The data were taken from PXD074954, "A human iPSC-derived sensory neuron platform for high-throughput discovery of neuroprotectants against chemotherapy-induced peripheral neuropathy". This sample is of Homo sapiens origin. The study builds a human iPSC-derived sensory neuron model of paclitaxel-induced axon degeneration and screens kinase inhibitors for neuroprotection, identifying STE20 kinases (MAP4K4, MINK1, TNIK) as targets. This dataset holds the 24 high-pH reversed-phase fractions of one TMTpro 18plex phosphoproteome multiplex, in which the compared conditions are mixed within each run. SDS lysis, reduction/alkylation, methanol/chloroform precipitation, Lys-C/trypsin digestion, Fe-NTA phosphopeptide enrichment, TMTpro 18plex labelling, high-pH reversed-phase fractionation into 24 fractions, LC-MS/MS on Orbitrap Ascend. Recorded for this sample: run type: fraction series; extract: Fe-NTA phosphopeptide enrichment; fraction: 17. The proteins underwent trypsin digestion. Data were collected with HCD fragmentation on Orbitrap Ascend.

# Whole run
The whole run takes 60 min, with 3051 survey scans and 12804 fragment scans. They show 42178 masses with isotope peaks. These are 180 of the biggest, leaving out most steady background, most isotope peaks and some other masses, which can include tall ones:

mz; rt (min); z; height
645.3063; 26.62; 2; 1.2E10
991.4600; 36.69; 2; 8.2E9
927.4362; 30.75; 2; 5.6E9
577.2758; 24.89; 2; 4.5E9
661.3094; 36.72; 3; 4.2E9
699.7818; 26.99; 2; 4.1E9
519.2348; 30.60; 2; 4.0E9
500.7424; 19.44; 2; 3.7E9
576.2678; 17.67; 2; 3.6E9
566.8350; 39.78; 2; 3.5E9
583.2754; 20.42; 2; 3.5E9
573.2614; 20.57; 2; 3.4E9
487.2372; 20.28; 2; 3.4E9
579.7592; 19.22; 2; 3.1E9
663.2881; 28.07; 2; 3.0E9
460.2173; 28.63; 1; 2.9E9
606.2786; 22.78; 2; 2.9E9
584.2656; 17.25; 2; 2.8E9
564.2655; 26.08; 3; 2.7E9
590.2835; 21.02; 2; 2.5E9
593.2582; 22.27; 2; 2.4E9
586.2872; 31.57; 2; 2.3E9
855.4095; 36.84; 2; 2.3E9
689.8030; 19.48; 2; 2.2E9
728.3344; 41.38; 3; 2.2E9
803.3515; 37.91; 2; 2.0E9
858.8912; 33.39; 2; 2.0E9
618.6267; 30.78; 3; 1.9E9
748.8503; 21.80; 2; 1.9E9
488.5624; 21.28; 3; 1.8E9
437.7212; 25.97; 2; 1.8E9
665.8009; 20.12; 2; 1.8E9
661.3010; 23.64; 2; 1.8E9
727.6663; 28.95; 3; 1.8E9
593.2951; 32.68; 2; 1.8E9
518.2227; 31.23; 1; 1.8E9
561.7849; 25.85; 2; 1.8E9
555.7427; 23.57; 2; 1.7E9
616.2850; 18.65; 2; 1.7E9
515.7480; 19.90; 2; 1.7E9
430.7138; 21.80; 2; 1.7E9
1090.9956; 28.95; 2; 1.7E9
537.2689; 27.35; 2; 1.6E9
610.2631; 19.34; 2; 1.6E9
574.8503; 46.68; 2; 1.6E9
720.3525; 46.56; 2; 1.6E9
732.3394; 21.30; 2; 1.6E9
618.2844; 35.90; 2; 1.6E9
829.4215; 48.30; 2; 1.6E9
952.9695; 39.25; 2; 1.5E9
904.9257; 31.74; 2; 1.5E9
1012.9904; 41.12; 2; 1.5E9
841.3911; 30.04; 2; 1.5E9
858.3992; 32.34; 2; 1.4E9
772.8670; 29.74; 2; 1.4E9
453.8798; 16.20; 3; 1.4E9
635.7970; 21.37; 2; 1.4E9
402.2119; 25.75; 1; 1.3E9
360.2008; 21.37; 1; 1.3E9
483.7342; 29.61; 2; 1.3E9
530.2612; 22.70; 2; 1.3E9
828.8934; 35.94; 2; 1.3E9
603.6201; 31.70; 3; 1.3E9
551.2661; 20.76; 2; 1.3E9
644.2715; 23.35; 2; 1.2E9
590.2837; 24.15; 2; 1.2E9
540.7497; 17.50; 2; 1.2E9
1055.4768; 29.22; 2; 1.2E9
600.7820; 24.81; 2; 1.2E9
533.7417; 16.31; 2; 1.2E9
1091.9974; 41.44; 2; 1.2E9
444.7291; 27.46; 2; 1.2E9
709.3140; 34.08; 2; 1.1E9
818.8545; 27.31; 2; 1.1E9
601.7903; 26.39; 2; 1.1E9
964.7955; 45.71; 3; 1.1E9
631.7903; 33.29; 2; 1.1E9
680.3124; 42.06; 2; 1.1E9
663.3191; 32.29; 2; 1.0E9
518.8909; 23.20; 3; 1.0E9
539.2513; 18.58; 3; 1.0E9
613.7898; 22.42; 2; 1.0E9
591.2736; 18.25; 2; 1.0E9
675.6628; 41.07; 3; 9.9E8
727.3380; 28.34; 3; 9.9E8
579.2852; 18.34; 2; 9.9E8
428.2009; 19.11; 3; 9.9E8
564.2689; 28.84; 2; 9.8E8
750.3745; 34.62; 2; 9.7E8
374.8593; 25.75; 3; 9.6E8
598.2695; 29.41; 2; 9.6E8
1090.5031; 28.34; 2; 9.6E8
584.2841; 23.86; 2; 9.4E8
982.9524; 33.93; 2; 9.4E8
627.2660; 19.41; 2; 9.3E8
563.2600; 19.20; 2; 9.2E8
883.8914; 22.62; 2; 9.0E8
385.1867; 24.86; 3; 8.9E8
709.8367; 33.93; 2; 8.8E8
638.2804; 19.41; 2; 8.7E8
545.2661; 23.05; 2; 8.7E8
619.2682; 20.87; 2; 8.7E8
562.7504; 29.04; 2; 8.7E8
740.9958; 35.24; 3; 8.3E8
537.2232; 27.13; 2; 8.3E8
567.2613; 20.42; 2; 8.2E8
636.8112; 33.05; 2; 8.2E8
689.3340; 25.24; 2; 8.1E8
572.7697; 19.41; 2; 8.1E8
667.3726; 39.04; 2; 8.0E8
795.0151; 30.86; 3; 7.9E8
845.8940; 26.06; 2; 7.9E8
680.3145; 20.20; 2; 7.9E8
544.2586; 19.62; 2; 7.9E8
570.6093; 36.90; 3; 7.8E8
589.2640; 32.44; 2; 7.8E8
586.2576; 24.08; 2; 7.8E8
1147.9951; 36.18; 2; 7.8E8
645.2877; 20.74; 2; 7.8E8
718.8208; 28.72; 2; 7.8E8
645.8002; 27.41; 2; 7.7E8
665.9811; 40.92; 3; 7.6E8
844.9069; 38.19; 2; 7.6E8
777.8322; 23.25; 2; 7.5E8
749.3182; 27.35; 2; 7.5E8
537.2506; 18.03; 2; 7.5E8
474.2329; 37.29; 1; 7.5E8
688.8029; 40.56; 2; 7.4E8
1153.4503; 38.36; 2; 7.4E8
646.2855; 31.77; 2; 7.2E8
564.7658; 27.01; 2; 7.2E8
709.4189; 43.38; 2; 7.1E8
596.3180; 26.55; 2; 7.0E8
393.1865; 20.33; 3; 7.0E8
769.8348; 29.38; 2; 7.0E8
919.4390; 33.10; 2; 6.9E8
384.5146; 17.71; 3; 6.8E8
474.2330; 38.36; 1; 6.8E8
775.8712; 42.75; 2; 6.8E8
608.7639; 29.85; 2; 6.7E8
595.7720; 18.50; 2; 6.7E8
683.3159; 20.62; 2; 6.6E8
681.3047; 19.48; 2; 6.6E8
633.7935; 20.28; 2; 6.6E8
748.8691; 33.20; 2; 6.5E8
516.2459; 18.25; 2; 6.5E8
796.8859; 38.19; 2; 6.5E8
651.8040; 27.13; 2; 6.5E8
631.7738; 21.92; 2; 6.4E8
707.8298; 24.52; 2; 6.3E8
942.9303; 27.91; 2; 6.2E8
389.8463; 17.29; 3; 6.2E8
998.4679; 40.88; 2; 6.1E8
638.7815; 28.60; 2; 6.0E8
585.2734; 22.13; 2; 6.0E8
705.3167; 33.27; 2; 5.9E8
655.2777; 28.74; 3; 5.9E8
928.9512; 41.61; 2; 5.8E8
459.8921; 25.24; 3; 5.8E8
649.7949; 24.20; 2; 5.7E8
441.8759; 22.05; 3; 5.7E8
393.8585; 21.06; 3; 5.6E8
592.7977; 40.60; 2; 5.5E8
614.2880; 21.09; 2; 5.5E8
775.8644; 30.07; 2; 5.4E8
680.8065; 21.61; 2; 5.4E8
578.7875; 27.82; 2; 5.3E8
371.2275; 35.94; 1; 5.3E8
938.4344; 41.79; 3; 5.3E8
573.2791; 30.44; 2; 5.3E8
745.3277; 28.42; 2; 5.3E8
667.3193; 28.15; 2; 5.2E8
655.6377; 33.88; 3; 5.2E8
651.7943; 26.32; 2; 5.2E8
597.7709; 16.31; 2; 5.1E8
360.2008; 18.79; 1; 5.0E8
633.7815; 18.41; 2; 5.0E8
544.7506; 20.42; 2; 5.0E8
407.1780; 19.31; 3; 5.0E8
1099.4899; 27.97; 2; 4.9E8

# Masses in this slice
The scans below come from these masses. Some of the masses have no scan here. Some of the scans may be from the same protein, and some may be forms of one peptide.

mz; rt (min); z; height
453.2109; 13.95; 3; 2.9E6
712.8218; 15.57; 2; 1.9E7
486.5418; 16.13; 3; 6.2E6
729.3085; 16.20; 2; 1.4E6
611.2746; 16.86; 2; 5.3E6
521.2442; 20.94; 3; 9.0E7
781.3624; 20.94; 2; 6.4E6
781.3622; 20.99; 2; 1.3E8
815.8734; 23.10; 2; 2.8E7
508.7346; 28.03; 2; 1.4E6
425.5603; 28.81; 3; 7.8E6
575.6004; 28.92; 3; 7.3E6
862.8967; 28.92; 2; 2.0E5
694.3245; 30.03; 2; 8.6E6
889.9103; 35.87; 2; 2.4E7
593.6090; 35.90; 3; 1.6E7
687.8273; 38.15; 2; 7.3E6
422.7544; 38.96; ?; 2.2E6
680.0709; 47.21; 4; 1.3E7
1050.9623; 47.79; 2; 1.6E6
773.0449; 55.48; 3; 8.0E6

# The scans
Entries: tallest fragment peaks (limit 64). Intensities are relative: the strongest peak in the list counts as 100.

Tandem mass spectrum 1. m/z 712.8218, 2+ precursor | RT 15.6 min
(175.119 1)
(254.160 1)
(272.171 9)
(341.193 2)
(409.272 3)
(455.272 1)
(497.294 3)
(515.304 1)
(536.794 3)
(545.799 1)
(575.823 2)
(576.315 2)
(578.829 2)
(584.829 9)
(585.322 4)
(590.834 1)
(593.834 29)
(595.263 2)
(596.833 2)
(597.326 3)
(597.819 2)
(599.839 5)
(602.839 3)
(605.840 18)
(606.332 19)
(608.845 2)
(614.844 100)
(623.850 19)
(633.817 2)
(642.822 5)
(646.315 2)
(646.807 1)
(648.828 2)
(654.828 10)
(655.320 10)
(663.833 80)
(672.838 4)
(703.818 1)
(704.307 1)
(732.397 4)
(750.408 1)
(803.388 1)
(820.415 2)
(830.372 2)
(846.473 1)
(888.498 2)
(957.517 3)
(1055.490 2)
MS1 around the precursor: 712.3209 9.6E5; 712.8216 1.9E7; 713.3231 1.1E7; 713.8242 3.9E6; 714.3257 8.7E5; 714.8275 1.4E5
Fragment matches: y1 = 175.119; y2 = 272.171; y4 = 595.263; b4 = 830.372; y2-H2O = 254.160; y3-H3PO4 = 341.193; y4-H3PO4 = 497.294; b4-H3PO4 = 732.397; b5-H3PO4 = 888.498; b6-H3PO4 = 1055.490; parent-H3PO4^2+ = 663.833; parent-H2O^2+ = 703.818; parent-NH3^2+ = 704.307
Proposed peptide: [TMTpro]-S[Phospho]SRDRS[Phospho]PR
Confidence: uncertain
Next best: [TMTpro]-SS[Phospho]RDRS[Phospho]PR (uncertain)

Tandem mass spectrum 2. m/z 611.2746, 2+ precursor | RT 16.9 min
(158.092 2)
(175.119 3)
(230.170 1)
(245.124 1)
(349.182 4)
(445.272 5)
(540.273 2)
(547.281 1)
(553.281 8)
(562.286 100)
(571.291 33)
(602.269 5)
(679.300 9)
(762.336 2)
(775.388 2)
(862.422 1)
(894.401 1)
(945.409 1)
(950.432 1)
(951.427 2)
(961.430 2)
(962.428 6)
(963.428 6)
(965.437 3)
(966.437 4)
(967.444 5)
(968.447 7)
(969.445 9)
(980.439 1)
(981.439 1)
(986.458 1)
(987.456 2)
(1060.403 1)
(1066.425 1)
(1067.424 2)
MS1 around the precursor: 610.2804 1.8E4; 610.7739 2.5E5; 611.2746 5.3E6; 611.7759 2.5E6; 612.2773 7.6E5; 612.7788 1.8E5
Fragment matches: y1 = 175.119; y3 = 349.182; y7 = 679.300; y1-NH3 = 158.092; y2-NH3 = 245.124; y8-H3PO4 = 762.336; b2-H3PO4 = 445.272; b6-H3PO4 = 775.388; b7-H3PO4 = 862.422; parent-H3PO4^2+ = 562.286; parent-H2O^2+ = 602.269
Proposed peptide: [TMTpro]-GT[Phospho]GGSESSR
Confidence: secure

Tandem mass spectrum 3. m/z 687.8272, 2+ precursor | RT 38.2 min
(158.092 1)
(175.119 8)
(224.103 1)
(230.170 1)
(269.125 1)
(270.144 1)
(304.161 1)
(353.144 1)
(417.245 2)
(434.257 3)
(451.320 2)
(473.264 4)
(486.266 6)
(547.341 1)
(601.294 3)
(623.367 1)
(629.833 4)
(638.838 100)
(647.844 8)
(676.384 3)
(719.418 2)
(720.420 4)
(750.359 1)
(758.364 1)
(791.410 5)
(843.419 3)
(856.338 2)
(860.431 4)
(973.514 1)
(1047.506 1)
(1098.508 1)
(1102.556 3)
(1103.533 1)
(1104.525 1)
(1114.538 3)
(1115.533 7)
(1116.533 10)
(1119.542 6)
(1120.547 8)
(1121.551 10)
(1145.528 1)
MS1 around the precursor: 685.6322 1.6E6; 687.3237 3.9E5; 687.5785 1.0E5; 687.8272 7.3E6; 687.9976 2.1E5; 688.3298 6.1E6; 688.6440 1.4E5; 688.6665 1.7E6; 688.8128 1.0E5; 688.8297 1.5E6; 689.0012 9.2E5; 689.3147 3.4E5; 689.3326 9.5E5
Fragment matches: y1 = 175.119; y2 = 304.161; y3 = 417.245; b1 = 434.257; b2 = 547.341; b3 = 676.384; b4 = 791.410; y1-NH3 = 158.092; y4-H3PO4 = 486.266; y5-H3PO4 = 601.294; y7-H3PO4 = 843.419; b5-H3PO4 = 860.431; b6-H3PO4 = 973.514; b7-H3PO4 = 1102.556; parent-H3PO4^2+ = 638.838
Proposed peptide: [TMTpro]-ELEDS[Phospho]LER
Confidence: secure

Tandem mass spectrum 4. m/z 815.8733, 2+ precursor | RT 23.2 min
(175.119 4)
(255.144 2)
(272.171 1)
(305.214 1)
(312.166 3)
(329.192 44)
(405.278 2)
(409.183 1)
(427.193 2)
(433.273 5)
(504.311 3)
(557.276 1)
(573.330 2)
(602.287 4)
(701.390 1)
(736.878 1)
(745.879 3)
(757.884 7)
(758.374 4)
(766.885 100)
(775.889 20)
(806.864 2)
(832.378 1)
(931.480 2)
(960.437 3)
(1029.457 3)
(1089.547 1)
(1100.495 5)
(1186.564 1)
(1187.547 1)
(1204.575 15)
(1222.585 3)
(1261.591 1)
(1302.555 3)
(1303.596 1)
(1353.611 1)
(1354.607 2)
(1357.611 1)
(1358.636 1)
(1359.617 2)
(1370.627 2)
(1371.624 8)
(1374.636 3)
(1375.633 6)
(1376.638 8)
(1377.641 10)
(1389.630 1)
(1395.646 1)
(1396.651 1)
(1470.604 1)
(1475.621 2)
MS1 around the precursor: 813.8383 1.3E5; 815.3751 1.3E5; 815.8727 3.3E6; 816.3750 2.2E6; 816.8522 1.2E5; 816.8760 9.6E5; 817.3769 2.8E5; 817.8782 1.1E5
Fragment matches: y1 = 175.119; y2 = 272.171; y3 = 329.192; y6 = 602.287; y8 = 832.378; y9 = 960.437; b1 = 433.273; b2 = 504.311; b6 = 1029.457; b9 = 1302.555; y2-NH3 = 255.144; y3-NH3 = 312.166; y4-NH3 = 427.193; y11-H3PO4 = 1100.495; b3-H3PO4 = 573.330; b4-H3PO4 = 701.390; b6-H3PO4 = 931.480; b8-H3PO4 = 1089.547; b9-H3PO4 = 1204.575; b10-H3PO4 = 1261.591; b11-H3PO4 = 1358.636; a1 = 405.278; parent-H3PO4^2+ = 766.885; parent-H2O^2+ = 806.864; intact tag = 305.214
Proposed peptide: [TMTpro]-QAS[Phospho]QTESADGPR
Confidence: secure

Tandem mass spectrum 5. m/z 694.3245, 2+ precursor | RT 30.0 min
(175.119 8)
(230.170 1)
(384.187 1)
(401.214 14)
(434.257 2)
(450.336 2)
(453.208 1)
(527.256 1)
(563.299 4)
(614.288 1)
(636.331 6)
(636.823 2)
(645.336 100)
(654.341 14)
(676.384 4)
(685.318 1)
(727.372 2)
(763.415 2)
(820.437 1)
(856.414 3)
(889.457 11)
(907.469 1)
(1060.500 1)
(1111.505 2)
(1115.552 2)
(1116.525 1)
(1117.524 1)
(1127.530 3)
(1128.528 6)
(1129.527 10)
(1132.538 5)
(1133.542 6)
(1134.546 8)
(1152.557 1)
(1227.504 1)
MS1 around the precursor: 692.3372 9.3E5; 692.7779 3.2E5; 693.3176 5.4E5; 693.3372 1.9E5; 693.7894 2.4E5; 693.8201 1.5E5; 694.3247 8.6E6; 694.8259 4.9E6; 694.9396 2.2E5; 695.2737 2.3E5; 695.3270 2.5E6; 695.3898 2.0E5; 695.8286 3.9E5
Fragment matches: y1 = 175.119; y3 = 401.214; b1 = 434.257; b2 = 563.299; b3 = 676.384; b4 = 763.415; b5 = 820.437; y3-NH3 = 384.187; y5-H3PO4 = 527.256; y6-H3PO4 = 614.288; y7-H3PO4 = 727.372; y8-H3PO4 = 856.414; b6-H3PO4 = 889.457; b8-H3PO4 = 1115.552; parent-H3PO4^2+ = 645.336; parent-H2O^2+ = 685.318
Proposed peptide: [TMTpro]-EEISGS[Phospho]PER
Confidence: secure

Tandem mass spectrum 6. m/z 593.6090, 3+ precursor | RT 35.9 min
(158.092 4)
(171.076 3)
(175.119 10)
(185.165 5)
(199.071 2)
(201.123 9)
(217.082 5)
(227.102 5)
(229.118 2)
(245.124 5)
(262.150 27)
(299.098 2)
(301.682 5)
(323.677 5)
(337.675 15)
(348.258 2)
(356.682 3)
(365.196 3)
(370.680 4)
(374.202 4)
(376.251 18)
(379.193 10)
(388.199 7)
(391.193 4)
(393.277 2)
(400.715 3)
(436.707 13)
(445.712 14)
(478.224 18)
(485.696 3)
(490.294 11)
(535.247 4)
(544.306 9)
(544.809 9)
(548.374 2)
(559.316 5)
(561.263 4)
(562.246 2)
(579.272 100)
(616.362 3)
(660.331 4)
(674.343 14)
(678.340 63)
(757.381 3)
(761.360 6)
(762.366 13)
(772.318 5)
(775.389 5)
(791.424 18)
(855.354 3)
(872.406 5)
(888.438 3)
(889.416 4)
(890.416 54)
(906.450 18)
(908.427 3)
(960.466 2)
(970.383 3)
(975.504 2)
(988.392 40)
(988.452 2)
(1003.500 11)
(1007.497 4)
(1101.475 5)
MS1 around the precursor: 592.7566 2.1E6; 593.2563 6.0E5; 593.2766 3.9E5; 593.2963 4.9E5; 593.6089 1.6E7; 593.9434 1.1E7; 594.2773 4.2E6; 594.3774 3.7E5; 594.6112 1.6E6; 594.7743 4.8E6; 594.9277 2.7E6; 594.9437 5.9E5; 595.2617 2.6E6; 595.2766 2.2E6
Fragment matches: y1 = 175.119; y2 = 262.150; y3 = 391.193; y4 = 478.224; y5 = 579.272; y6 = 678.340; y7 = 791.424; y8 = 906.450; y9 = 1007.497; b1 = 376.251; b2 = 490.294; b4 = 772.318; b6 = 988.392; b7 = 1101.475; y1-NH3 = 158.092; y2-NH3 = 245.124; y5-H2O = 561.263; y5-NH3 = 562.246; y6-H2O = 660.331; y8-H2O = 888.438; y8-NH3 = 889.416; b3-H3PO4 = 559.316; b4-H3PO4 = 674.343; b5-H3PO4 = 775.389; b5-H2O = 855.354; b6-H3PO4 = 890.416; b6-H2O = 970.383; b7-H3PO4 = 1003.500; a1 = 348.258; internal DT-H2O = 199.071; internal VT = 201.123; internal DT = 217.082; internal DL = 229.118
Proposed peptide: [TMTpro]-ANS[Phospho]DTDLVTSESR
Confidence: secure

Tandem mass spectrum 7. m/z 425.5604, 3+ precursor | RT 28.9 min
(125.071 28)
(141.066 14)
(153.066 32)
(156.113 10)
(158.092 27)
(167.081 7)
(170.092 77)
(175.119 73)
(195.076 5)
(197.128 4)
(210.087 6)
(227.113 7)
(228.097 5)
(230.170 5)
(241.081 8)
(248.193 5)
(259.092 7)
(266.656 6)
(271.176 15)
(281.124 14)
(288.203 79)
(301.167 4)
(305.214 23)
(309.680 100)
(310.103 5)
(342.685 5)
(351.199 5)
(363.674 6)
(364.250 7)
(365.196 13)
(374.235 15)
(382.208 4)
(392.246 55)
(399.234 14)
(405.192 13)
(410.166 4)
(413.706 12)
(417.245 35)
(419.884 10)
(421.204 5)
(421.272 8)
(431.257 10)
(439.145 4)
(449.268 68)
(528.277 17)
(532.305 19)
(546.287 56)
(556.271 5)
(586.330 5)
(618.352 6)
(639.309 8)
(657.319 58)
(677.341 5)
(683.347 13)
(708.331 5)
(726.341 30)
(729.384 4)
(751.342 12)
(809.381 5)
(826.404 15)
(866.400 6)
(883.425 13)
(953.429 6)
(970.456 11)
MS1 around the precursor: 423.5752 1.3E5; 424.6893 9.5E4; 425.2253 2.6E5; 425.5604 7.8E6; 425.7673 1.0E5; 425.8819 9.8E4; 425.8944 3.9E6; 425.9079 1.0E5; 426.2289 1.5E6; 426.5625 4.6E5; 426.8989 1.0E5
Fragment matches: no ion series assigned
Proposed peptide: none found

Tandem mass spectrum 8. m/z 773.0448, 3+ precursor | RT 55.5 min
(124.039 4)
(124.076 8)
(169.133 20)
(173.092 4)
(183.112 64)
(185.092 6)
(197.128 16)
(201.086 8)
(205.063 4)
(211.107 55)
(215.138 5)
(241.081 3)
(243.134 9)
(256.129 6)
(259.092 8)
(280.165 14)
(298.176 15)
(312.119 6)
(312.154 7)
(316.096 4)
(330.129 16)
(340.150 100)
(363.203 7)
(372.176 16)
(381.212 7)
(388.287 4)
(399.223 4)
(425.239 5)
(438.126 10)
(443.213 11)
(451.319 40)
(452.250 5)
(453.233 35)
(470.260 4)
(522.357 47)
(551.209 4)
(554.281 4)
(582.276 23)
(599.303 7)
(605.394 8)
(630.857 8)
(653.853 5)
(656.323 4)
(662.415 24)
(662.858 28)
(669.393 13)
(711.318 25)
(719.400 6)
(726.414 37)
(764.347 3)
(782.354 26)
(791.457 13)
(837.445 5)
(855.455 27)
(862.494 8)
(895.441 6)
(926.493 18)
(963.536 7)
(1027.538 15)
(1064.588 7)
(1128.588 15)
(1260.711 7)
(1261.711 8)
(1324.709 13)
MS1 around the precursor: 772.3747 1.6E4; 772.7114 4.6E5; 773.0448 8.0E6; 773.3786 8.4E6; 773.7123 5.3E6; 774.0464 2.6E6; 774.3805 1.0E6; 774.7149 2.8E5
Fragment matches: y1 = 451.319; y2 = 522.357; y3 = 669.393; y4 = 726.414; y5 = 855.455; y6 = 926.493; y7 = 1027.538; y8 = 1128.588; y10 = 1324.709; y10^2+ = 662.858; y11^2+ = 719.400; b3 = 438.126; b4 = 551.209; y3-CH4SO = 605.394; y4-CH4SO = 662.415; y5-CH4SO = 791.457; y5-H2O = 837.445; y6-CH4SO = 862.494; y7-CH4SO = 963.536; y8-CH4SO = 1064.588; y10-CH4SO = 1260.711; y10-CH4SO^2+ = 630.857; y10-H2O^2+ = 653.853; b2-H3PO4 = 211.107; b3-H3PO4 = 340.150; b4-H3PO4 = 453.233; b5-H3PO4 = 582.276; b6-H3PO4 = 711.318; b7-H3PO4 = 782.354; b8-H3PO4 = 895.441; internal PV-CO = 169.133; internal TA = 173.092; internal PV = 197.128; internal EA = 201.086; internal GM[Oxidation] = 205.063; internal EL-CO = 215.138; internal EE-H2O = 241.081; internal EL = 243.134; internal EE = 259.092; internal PVT-H2O = 280.165; internal PVT = 298.176; internal EEA-H2O = 312.119; internal EEA = 330.129; internal ELE = 372.176; internal PVTT = 399.223; internal LEEA = 443.213; internal PVTTA = 470.260; internal PVTTAE = 599.303; y10-CH4SO M+1 = 1261.711
Proposed peptide: [Acetyl]-S[Phospho]VELEEALPVTTAEGM[Oxidation]AK[TMTpro]
Confidence: secure

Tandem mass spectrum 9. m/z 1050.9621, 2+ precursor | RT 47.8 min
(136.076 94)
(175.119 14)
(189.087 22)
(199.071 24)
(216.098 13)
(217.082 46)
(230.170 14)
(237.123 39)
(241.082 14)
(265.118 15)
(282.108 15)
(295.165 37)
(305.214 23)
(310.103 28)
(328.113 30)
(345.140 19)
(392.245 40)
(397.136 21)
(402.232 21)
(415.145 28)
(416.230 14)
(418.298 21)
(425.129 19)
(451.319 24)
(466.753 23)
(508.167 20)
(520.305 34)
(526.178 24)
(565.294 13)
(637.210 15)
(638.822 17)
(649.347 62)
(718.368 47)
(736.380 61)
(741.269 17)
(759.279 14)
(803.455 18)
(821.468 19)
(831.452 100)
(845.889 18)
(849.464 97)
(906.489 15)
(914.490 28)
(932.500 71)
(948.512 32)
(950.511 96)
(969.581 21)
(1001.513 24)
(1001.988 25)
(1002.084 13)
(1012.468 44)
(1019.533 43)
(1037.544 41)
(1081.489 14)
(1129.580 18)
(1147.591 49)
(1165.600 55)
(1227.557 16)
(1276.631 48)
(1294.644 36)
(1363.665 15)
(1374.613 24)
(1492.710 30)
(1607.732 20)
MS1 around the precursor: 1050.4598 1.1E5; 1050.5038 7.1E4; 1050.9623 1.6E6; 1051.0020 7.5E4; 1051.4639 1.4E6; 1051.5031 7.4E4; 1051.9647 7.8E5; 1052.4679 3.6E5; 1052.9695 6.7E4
Fragment matches: y2 = 295.165; b1 = 392.245; b2 = 520.305; b3 = 649.347; b4 = 736.380; b5 = 849.464; b6 = 950.511; b7 = 1037.544; b8 = 1165.600; b9 = 1294.644; b4-H2O = 718.368; b5-H2O = 831.452; b6-H2O = 932.500; b7-H2O = 1019.533; b8-H2O = 1147.591; b9-H2O = 1276.631; b10-H3PO4 = 1363.665; b11-H3PO4 = 1492.710; b12-H3PO4 = 1607.732; a5 = 821.468; internal TS = 189.087; internal ES-H2O = 199.071; internal SQ = 216.098; internal ES = 217.082; internal TY-CO = 237.123; internal TY = 265.118; internal QES = 345.140; imm(Y) = 136.076; intact tag = 305.214
Proposed peptide: [TMTpro]-SQESLTSQES[Phospho]EDTYL
Confidence: favoured
Next best: [TMTpro]-SQESLTS[Phospho]QESEDTYL (outside chance); [TMTpro]-SQESLTSQESEDT[Phospho]YL (outside chance)

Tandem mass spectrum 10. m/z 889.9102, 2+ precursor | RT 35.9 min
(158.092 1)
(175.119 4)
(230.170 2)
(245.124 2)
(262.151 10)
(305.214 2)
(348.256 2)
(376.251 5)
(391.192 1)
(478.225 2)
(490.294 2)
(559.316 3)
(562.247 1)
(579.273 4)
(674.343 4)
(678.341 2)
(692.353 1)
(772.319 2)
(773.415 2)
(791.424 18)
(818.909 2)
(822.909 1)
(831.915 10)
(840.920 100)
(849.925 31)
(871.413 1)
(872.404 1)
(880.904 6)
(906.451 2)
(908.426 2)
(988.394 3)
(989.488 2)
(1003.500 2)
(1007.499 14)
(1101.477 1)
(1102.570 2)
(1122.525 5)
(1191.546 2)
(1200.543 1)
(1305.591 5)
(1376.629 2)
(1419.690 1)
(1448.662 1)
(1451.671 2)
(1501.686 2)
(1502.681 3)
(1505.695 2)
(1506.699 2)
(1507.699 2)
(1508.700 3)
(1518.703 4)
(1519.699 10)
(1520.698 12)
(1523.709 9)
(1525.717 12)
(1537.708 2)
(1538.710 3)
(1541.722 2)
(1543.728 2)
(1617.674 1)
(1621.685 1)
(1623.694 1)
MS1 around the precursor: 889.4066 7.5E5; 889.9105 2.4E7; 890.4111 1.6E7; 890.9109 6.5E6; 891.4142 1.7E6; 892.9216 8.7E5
Same neutral mass as scan 6, at another charge and at about the same time. Shared peaks include scan 6's y2, y3, y4, y5, y6, y7, y8 and y9.
Fragment matches: y1 = 175.119; y2 = 262.151; y3 = 391.192; y4 = 478.225; y5 = 579.273; y6 = 678.341; y7 = 791.424; y8 = 906.451; y9 = 1007.499; y10 = 1122.525; b1 = 376.251; b2 = 490.294; b4 = 772.319; b6 = 988.394; b7 = 1101.477; b8 = 1200.543; y1-NH3 = 158.092; y2-NH3 = 245.124; y5-NH3 = 562.247; y7-H2O = 773.415; y9-H2O = 989.488; y11-H3PO4 = 1191.546; y12-H3PO4 = 1305.591; b3-H3PO4 = 559.316; b4-H3PO4 = 674.343; b7-H3PO4 = 1003.500; b8-H3PO4 = 1102.570; b11-H3PO4 = 1419.690; a1 = 348.256; parent-H3PO4^2+ = 840.920; parent-H2O^2+ = 880.904; intact tag = 305.214
Proposed peptide: [TMTpro]-ANS[Phospho]DTDLVTSESR
Confidence: secure

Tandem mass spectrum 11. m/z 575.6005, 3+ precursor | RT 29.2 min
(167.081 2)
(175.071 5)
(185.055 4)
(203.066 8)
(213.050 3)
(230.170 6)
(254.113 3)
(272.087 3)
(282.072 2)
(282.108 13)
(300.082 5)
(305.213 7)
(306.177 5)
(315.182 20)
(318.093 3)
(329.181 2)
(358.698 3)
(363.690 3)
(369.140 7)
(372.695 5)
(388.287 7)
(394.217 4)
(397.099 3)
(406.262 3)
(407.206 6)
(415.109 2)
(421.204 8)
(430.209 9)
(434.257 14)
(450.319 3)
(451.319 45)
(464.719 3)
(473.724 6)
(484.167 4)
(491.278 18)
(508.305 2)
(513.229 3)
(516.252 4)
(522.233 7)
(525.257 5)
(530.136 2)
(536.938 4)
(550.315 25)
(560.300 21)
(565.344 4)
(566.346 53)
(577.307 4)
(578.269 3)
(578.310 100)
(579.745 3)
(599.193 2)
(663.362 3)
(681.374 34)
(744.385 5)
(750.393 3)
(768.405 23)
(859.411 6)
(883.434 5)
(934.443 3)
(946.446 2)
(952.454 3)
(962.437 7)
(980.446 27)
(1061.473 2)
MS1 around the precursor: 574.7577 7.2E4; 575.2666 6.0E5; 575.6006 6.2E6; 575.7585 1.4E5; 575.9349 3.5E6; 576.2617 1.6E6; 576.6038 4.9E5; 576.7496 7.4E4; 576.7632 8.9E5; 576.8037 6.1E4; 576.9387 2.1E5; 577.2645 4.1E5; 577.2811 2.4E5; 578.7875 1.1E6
Fragment matches: y1 = 451.319; y2 = 566.346; y3 = 681.374; y4 = 768.405; y5 = 883.434; b1 = 434.257; b2 = 491.278; b3 = 578.310; y3-H2O = 663.362; y4-H2O = 750.393; y6-H3PO4 = 952.454; y7-H3PO4^2+ = 525.257; b3-H2O = 560.300; b5-H3PO4 = 744.385; b6-H3PO4 = 859.411; b7-H3PO4 = 946.446; b8-H3PO4 = 1061.473; a1 = 406.262; a3 = 550.315; internal DS-CO = 175.071; internal DS-H2O = 185.055; internal DS = 203.066; internal DSD-H2O = 300.082; internal DSD = 318.093; intact tag = 305.213
Proposed peptide: [TMTpro]-EGSPS[Phospho]DSDDK[TMTpro]
Confidence: probable
Next best: [TMTpro]-EGS[Phospho]PSDSDDK[TMTpro] (outside chance)

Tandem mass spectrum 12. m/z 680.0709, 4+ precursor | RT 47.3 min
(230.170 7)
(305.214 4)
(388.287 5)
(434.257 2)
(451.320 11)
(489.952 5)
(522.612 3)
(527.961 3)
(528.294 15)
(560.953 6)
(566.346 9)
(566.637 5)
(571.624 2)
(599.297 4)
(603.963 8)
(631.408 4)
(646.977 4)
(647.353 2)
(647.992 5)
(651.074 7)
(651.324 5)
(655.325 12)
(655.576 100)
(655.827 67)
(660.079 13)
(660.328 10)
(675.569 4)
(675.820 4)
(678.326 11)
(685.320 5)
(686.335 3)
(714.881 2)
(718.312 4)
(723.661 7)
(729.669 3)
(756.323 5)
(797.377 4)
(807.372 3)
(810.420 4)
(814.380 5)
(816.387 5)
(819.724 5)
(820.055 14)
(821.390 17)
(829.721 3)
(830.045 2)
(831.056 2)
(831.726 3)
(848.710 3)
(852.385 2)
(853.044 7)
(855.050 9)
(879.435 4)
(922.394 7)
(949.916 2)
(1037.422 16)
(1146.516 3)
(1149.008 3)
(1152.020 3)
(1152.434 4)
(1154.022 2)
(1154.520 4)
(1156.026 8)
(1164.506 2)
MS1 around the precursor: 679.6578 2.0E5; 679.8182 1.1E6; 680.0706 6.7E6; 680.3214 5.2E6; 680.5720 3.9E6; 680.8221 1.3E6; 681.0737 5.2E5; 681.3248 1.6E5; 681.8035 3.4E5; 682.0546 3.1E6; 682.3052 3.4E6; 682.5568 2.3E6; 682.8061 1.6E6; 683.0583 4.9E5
Fragment matches: y1 = 451.320; y2 = 566.346; y4 = 810.420; y7^3+ = 522.612; y8^3+ = 560.953; y9^3+ = 599.297; b1 = 434.257; b3 = 678.326; b4 = 807.372; b5 = 922.394; b6 = 1037.422; b7 = 1152.434; b13^3+ = 756.323; y5-H3PO4 = 879.435; parent-H3PO4^4+ = 655.576; parent-H2O^4+ = 675.569; parent-NH3^4+ = 675.820; intact tag = 305.214; parent-H3PO4^4+ M+1 = 655.827
Proposed peptide: [TMTpro]-EEDEDDDRK[TMTpro]S[Phospho]EDDK[TMTpro]
Confidence: secure

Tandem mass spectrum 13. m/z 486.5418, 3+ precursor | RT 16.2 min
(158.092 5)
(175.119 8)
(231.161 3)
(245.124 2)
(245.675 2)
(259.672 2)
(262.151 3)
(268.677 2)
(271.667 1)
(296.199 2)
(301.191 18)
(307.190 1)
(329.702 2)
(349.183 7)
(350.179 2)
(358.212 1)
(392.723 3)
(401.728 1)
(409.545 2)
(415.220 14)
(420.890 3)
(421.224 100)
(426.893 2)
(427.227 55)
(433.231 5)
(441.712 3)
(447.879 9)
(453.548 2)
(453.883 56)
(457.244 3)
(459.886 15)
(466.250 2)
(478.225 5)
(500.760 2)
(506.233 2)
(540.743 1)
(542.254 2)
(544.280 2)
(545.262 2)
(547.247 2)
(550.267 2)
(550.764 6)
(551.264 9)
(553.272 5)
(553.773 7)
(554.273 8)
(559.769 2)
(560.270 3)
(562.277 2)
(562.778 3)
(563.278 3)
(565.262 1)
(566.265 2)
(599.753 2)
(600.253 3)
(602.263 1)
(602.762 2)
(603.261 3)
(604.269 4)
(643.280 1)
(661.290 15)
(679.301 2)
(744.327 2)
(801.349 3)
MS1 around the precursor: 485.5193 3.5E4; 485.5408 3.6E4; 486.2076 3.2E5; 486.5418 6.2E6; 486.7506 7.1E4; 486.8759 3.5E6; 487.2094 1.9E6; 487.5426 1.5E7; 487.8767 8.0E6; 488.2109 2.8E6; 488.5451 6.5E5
Fragment matches: y1 = 175.119; y2 = 262.151; y3 = 349.183; y4 = 478.225; b1^2+ = 231.161; b2^2+ = 259.672; b3^2+ = 350.179; y1-NH3 = 158.092; y2-NH3 = 245.124; y5-H3PO4 = 547.247; y6-H3PO4 = 604.269; y7-H3PO4 = 661.290; b3-H3PO4^2+ = 301.191; b4-H3PO4^2+ = 329.702; b5-H3PO4^2+ = 358.212; b6-H3PO4^2+ = 441.712; b7-H3PO4^2+ = 506.233; parent-H3PO4^3+ = 453.883
Proposed peptide: [TMTpro]-RGT[Phospho]GGS[Phospho]ESSR
Confidence: secure

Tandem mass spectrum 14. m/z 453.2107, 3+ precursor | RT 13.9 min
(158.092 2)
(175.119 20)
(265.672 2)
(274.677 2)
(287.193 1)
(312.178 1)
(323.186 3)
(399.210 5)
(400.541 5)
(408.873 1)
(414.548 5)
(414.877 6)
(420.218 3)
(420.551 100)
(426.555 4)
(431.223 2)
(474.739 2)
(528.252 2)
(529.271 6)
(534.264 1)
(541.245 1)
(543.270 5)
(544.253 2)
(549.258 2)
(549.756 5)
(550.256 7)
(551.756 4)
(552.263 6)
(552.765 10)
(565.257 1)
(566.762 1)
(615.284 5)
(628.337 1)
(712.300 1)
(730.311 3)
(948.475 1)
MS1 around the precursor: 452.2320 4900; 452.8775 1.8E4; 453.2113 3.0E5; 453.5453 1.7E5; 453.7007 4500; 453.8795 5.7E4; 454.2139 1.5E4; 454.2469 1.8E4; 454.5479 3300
Fragment matches: y1 = 175.119; y4 = 528.252; y5 = 615.284; y6 = 730.311; y1-NH3 = 158.092; y6-H2O = 712.300; b2-H3PO4^2+ = 265.672; b3-H3PO4^2+ = 323.186; b7-H3PO4^2+ = 543.270; parent-H3PO4^3+ = 420.551
Proposed peptide: [TMTpro]-S[Phospho]RDSSHER
Confidence: favoured
Next best: [TMTpro]-S[Phospho]RDSSEHR (outside chance)

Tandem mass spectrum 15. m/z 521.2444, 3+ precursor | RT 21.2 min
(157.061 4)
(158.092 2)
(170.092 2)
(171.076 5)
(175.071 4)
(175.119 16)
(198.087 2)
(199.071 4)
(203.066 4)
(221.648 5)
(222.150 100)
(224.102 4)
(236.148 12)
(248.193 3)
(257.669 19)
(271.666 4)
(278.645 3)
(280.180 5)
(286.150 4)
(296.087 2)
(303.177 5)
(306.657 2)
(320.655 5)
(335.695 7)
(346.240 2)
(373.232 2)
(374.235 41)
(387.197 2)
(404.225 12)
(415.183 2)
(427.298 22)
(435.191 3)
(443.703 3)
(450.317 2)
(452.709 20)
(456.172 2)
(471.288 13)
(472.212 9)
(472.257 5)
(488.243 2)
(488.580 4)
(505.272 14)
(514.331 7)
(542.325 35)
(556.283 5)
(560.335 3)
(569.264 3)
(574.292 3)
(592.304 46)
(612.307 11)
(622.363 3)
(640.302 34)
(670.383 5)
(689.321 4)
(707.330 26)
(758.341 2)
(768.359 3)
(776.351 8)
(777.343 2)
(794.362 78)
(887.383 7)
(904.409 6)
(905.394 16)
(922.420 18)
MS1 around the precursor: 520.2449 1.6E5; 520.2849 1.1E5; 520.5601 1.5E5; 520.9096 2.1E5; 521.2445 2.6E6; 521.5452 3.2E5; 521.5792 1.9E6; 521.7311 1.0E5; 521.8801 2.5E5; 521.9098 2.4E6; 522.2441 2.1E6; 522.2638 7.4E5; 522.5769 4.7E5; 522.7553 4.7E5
Fragment matches: y1 = 175.119; y2 = 303.177; y3 = 404.225; y4 = 505.272; y5 = 592.304; y6 = 707.330; y7 = 794.362; y8 = 922.420; b1 = 472.212; b2 = 569.264; b3 = 640.302; b4 = 768.359; y1-NH3 = 158.092; y2-NH3 = 286.150; y3-NH3 = 387.197; y4-NH3 = 488.243; y5-H2O = 574.292; y6-H2O = 689.321; y7-H2O = 776.351; y7-NH3 = 777.343; y8-H2O = 904.409; y8-NH3 = 905.394; y8-H2O^2+ = 452.709; b2-H3PO4 = 471.288; b3-H3PO4 = 542.325; b4-H3PO4 = 670.383; a3 = 612.307; parent-H3PO4^3+ = 488.580; internal SD-CO = 175.071; internal SD = 203.066
Proposed peptide: [TMTpro]-S[Phospho]PAQSDSTTQR
Confidence: secure

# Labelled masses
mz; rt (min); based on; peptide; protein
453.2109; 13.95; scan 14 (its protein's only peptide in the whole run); [TMTpro]-S[Phospho]RDSSHER (uncertain); BTBD10, if the peptide is right (rests on one peptide)
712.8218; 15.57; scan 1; [TMTpro]-S[Phospho]SRDRS[Phospho]PR (site uncertain); LUC7L2
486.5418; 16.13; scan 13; [TMTpro]-RGT[Phospho]GGS[Phospho]ESSR; SUN2
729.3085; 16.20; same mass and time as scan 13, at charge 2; [TMTpro]-RGT[Phospho]GGS[Phospho]ESSR; SUN2
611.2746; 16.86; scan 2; [TMTpro]-GT[Phospho]GGSESSR; SUN2
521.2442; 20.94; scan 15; [TMTpro]-S[Phospho]PAQSDSTTQR; AFF4
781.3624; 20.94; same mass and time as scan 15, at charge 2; [TMTpro]-S[Phospho]PAQSDSTTQR; AFF4
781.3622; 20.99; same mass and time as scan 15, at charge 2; [TMTpro]-S[Phospho]PAQSDSTTQR; AFF4
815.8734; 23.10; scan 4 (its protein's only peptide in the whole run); [TMTpro]-QAS[Phospho]QTESADGPR; SZT2 (rests on one peptide)
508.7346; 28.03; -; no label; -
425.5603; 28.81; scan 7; no label; -
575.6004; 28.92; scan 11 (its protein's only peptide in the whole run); [TMTpro]-EGSPS[Phospho]DSDDK[TMTpro] (site uncertain); CLCN2 (rests on one peptide)
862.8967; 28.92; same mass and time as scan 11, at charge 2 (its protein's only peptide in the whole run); [TMTpro]-EGSPS[Phospho]DSDDK[TMTpro] (site uncertain); CLCN2 (rests on one peptide)
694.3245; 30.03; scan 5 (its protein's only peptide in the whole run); [TMTpro]-EEISGS[Phospho]PER; GON4L (rests on one peptide)
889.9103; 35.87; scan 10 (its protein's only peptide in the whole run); [TMTpro]-ANS[Phospho]DTDLVTSESR; HECW2 (rests on one peptide)
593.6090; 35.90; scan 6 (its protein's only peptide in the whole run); [TMTpro]-ANS[Phospho]DTDLVTSESR; HECW2 (rests on one peptide)
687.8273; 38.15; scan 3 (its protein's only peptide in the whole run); [TMTpro]-ELEDS[Phospho]LER; HIP1 (rests on one peptide)
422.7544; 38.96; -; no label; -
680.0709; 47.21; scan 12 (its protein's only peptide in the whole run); [TMTpro]-EEDEDDDRK[TMTpro]S[Phospho]EDDK[TMTpro]; CCAR1 (rests on one peptide)
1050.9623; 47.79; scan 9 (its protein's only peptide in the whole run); [TMTpro]-SQESLTSQES[Phospho]EDTYL (site uncertain); TBC1D10A (rests on one peptide)
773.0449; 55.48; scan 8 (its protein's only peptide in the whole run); [Acetyl]-S[Phospho]VELEEALPVTTAEGM[Oxidation]AK[TMTpro]; H1-10 (rests on one peptide)

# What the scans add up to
- Scans 2 and 13: 2 peptides of SUN domain-containing protein 2 (SUN2, Q9UH99). These scans cover residues 105-114 of its 717 residues.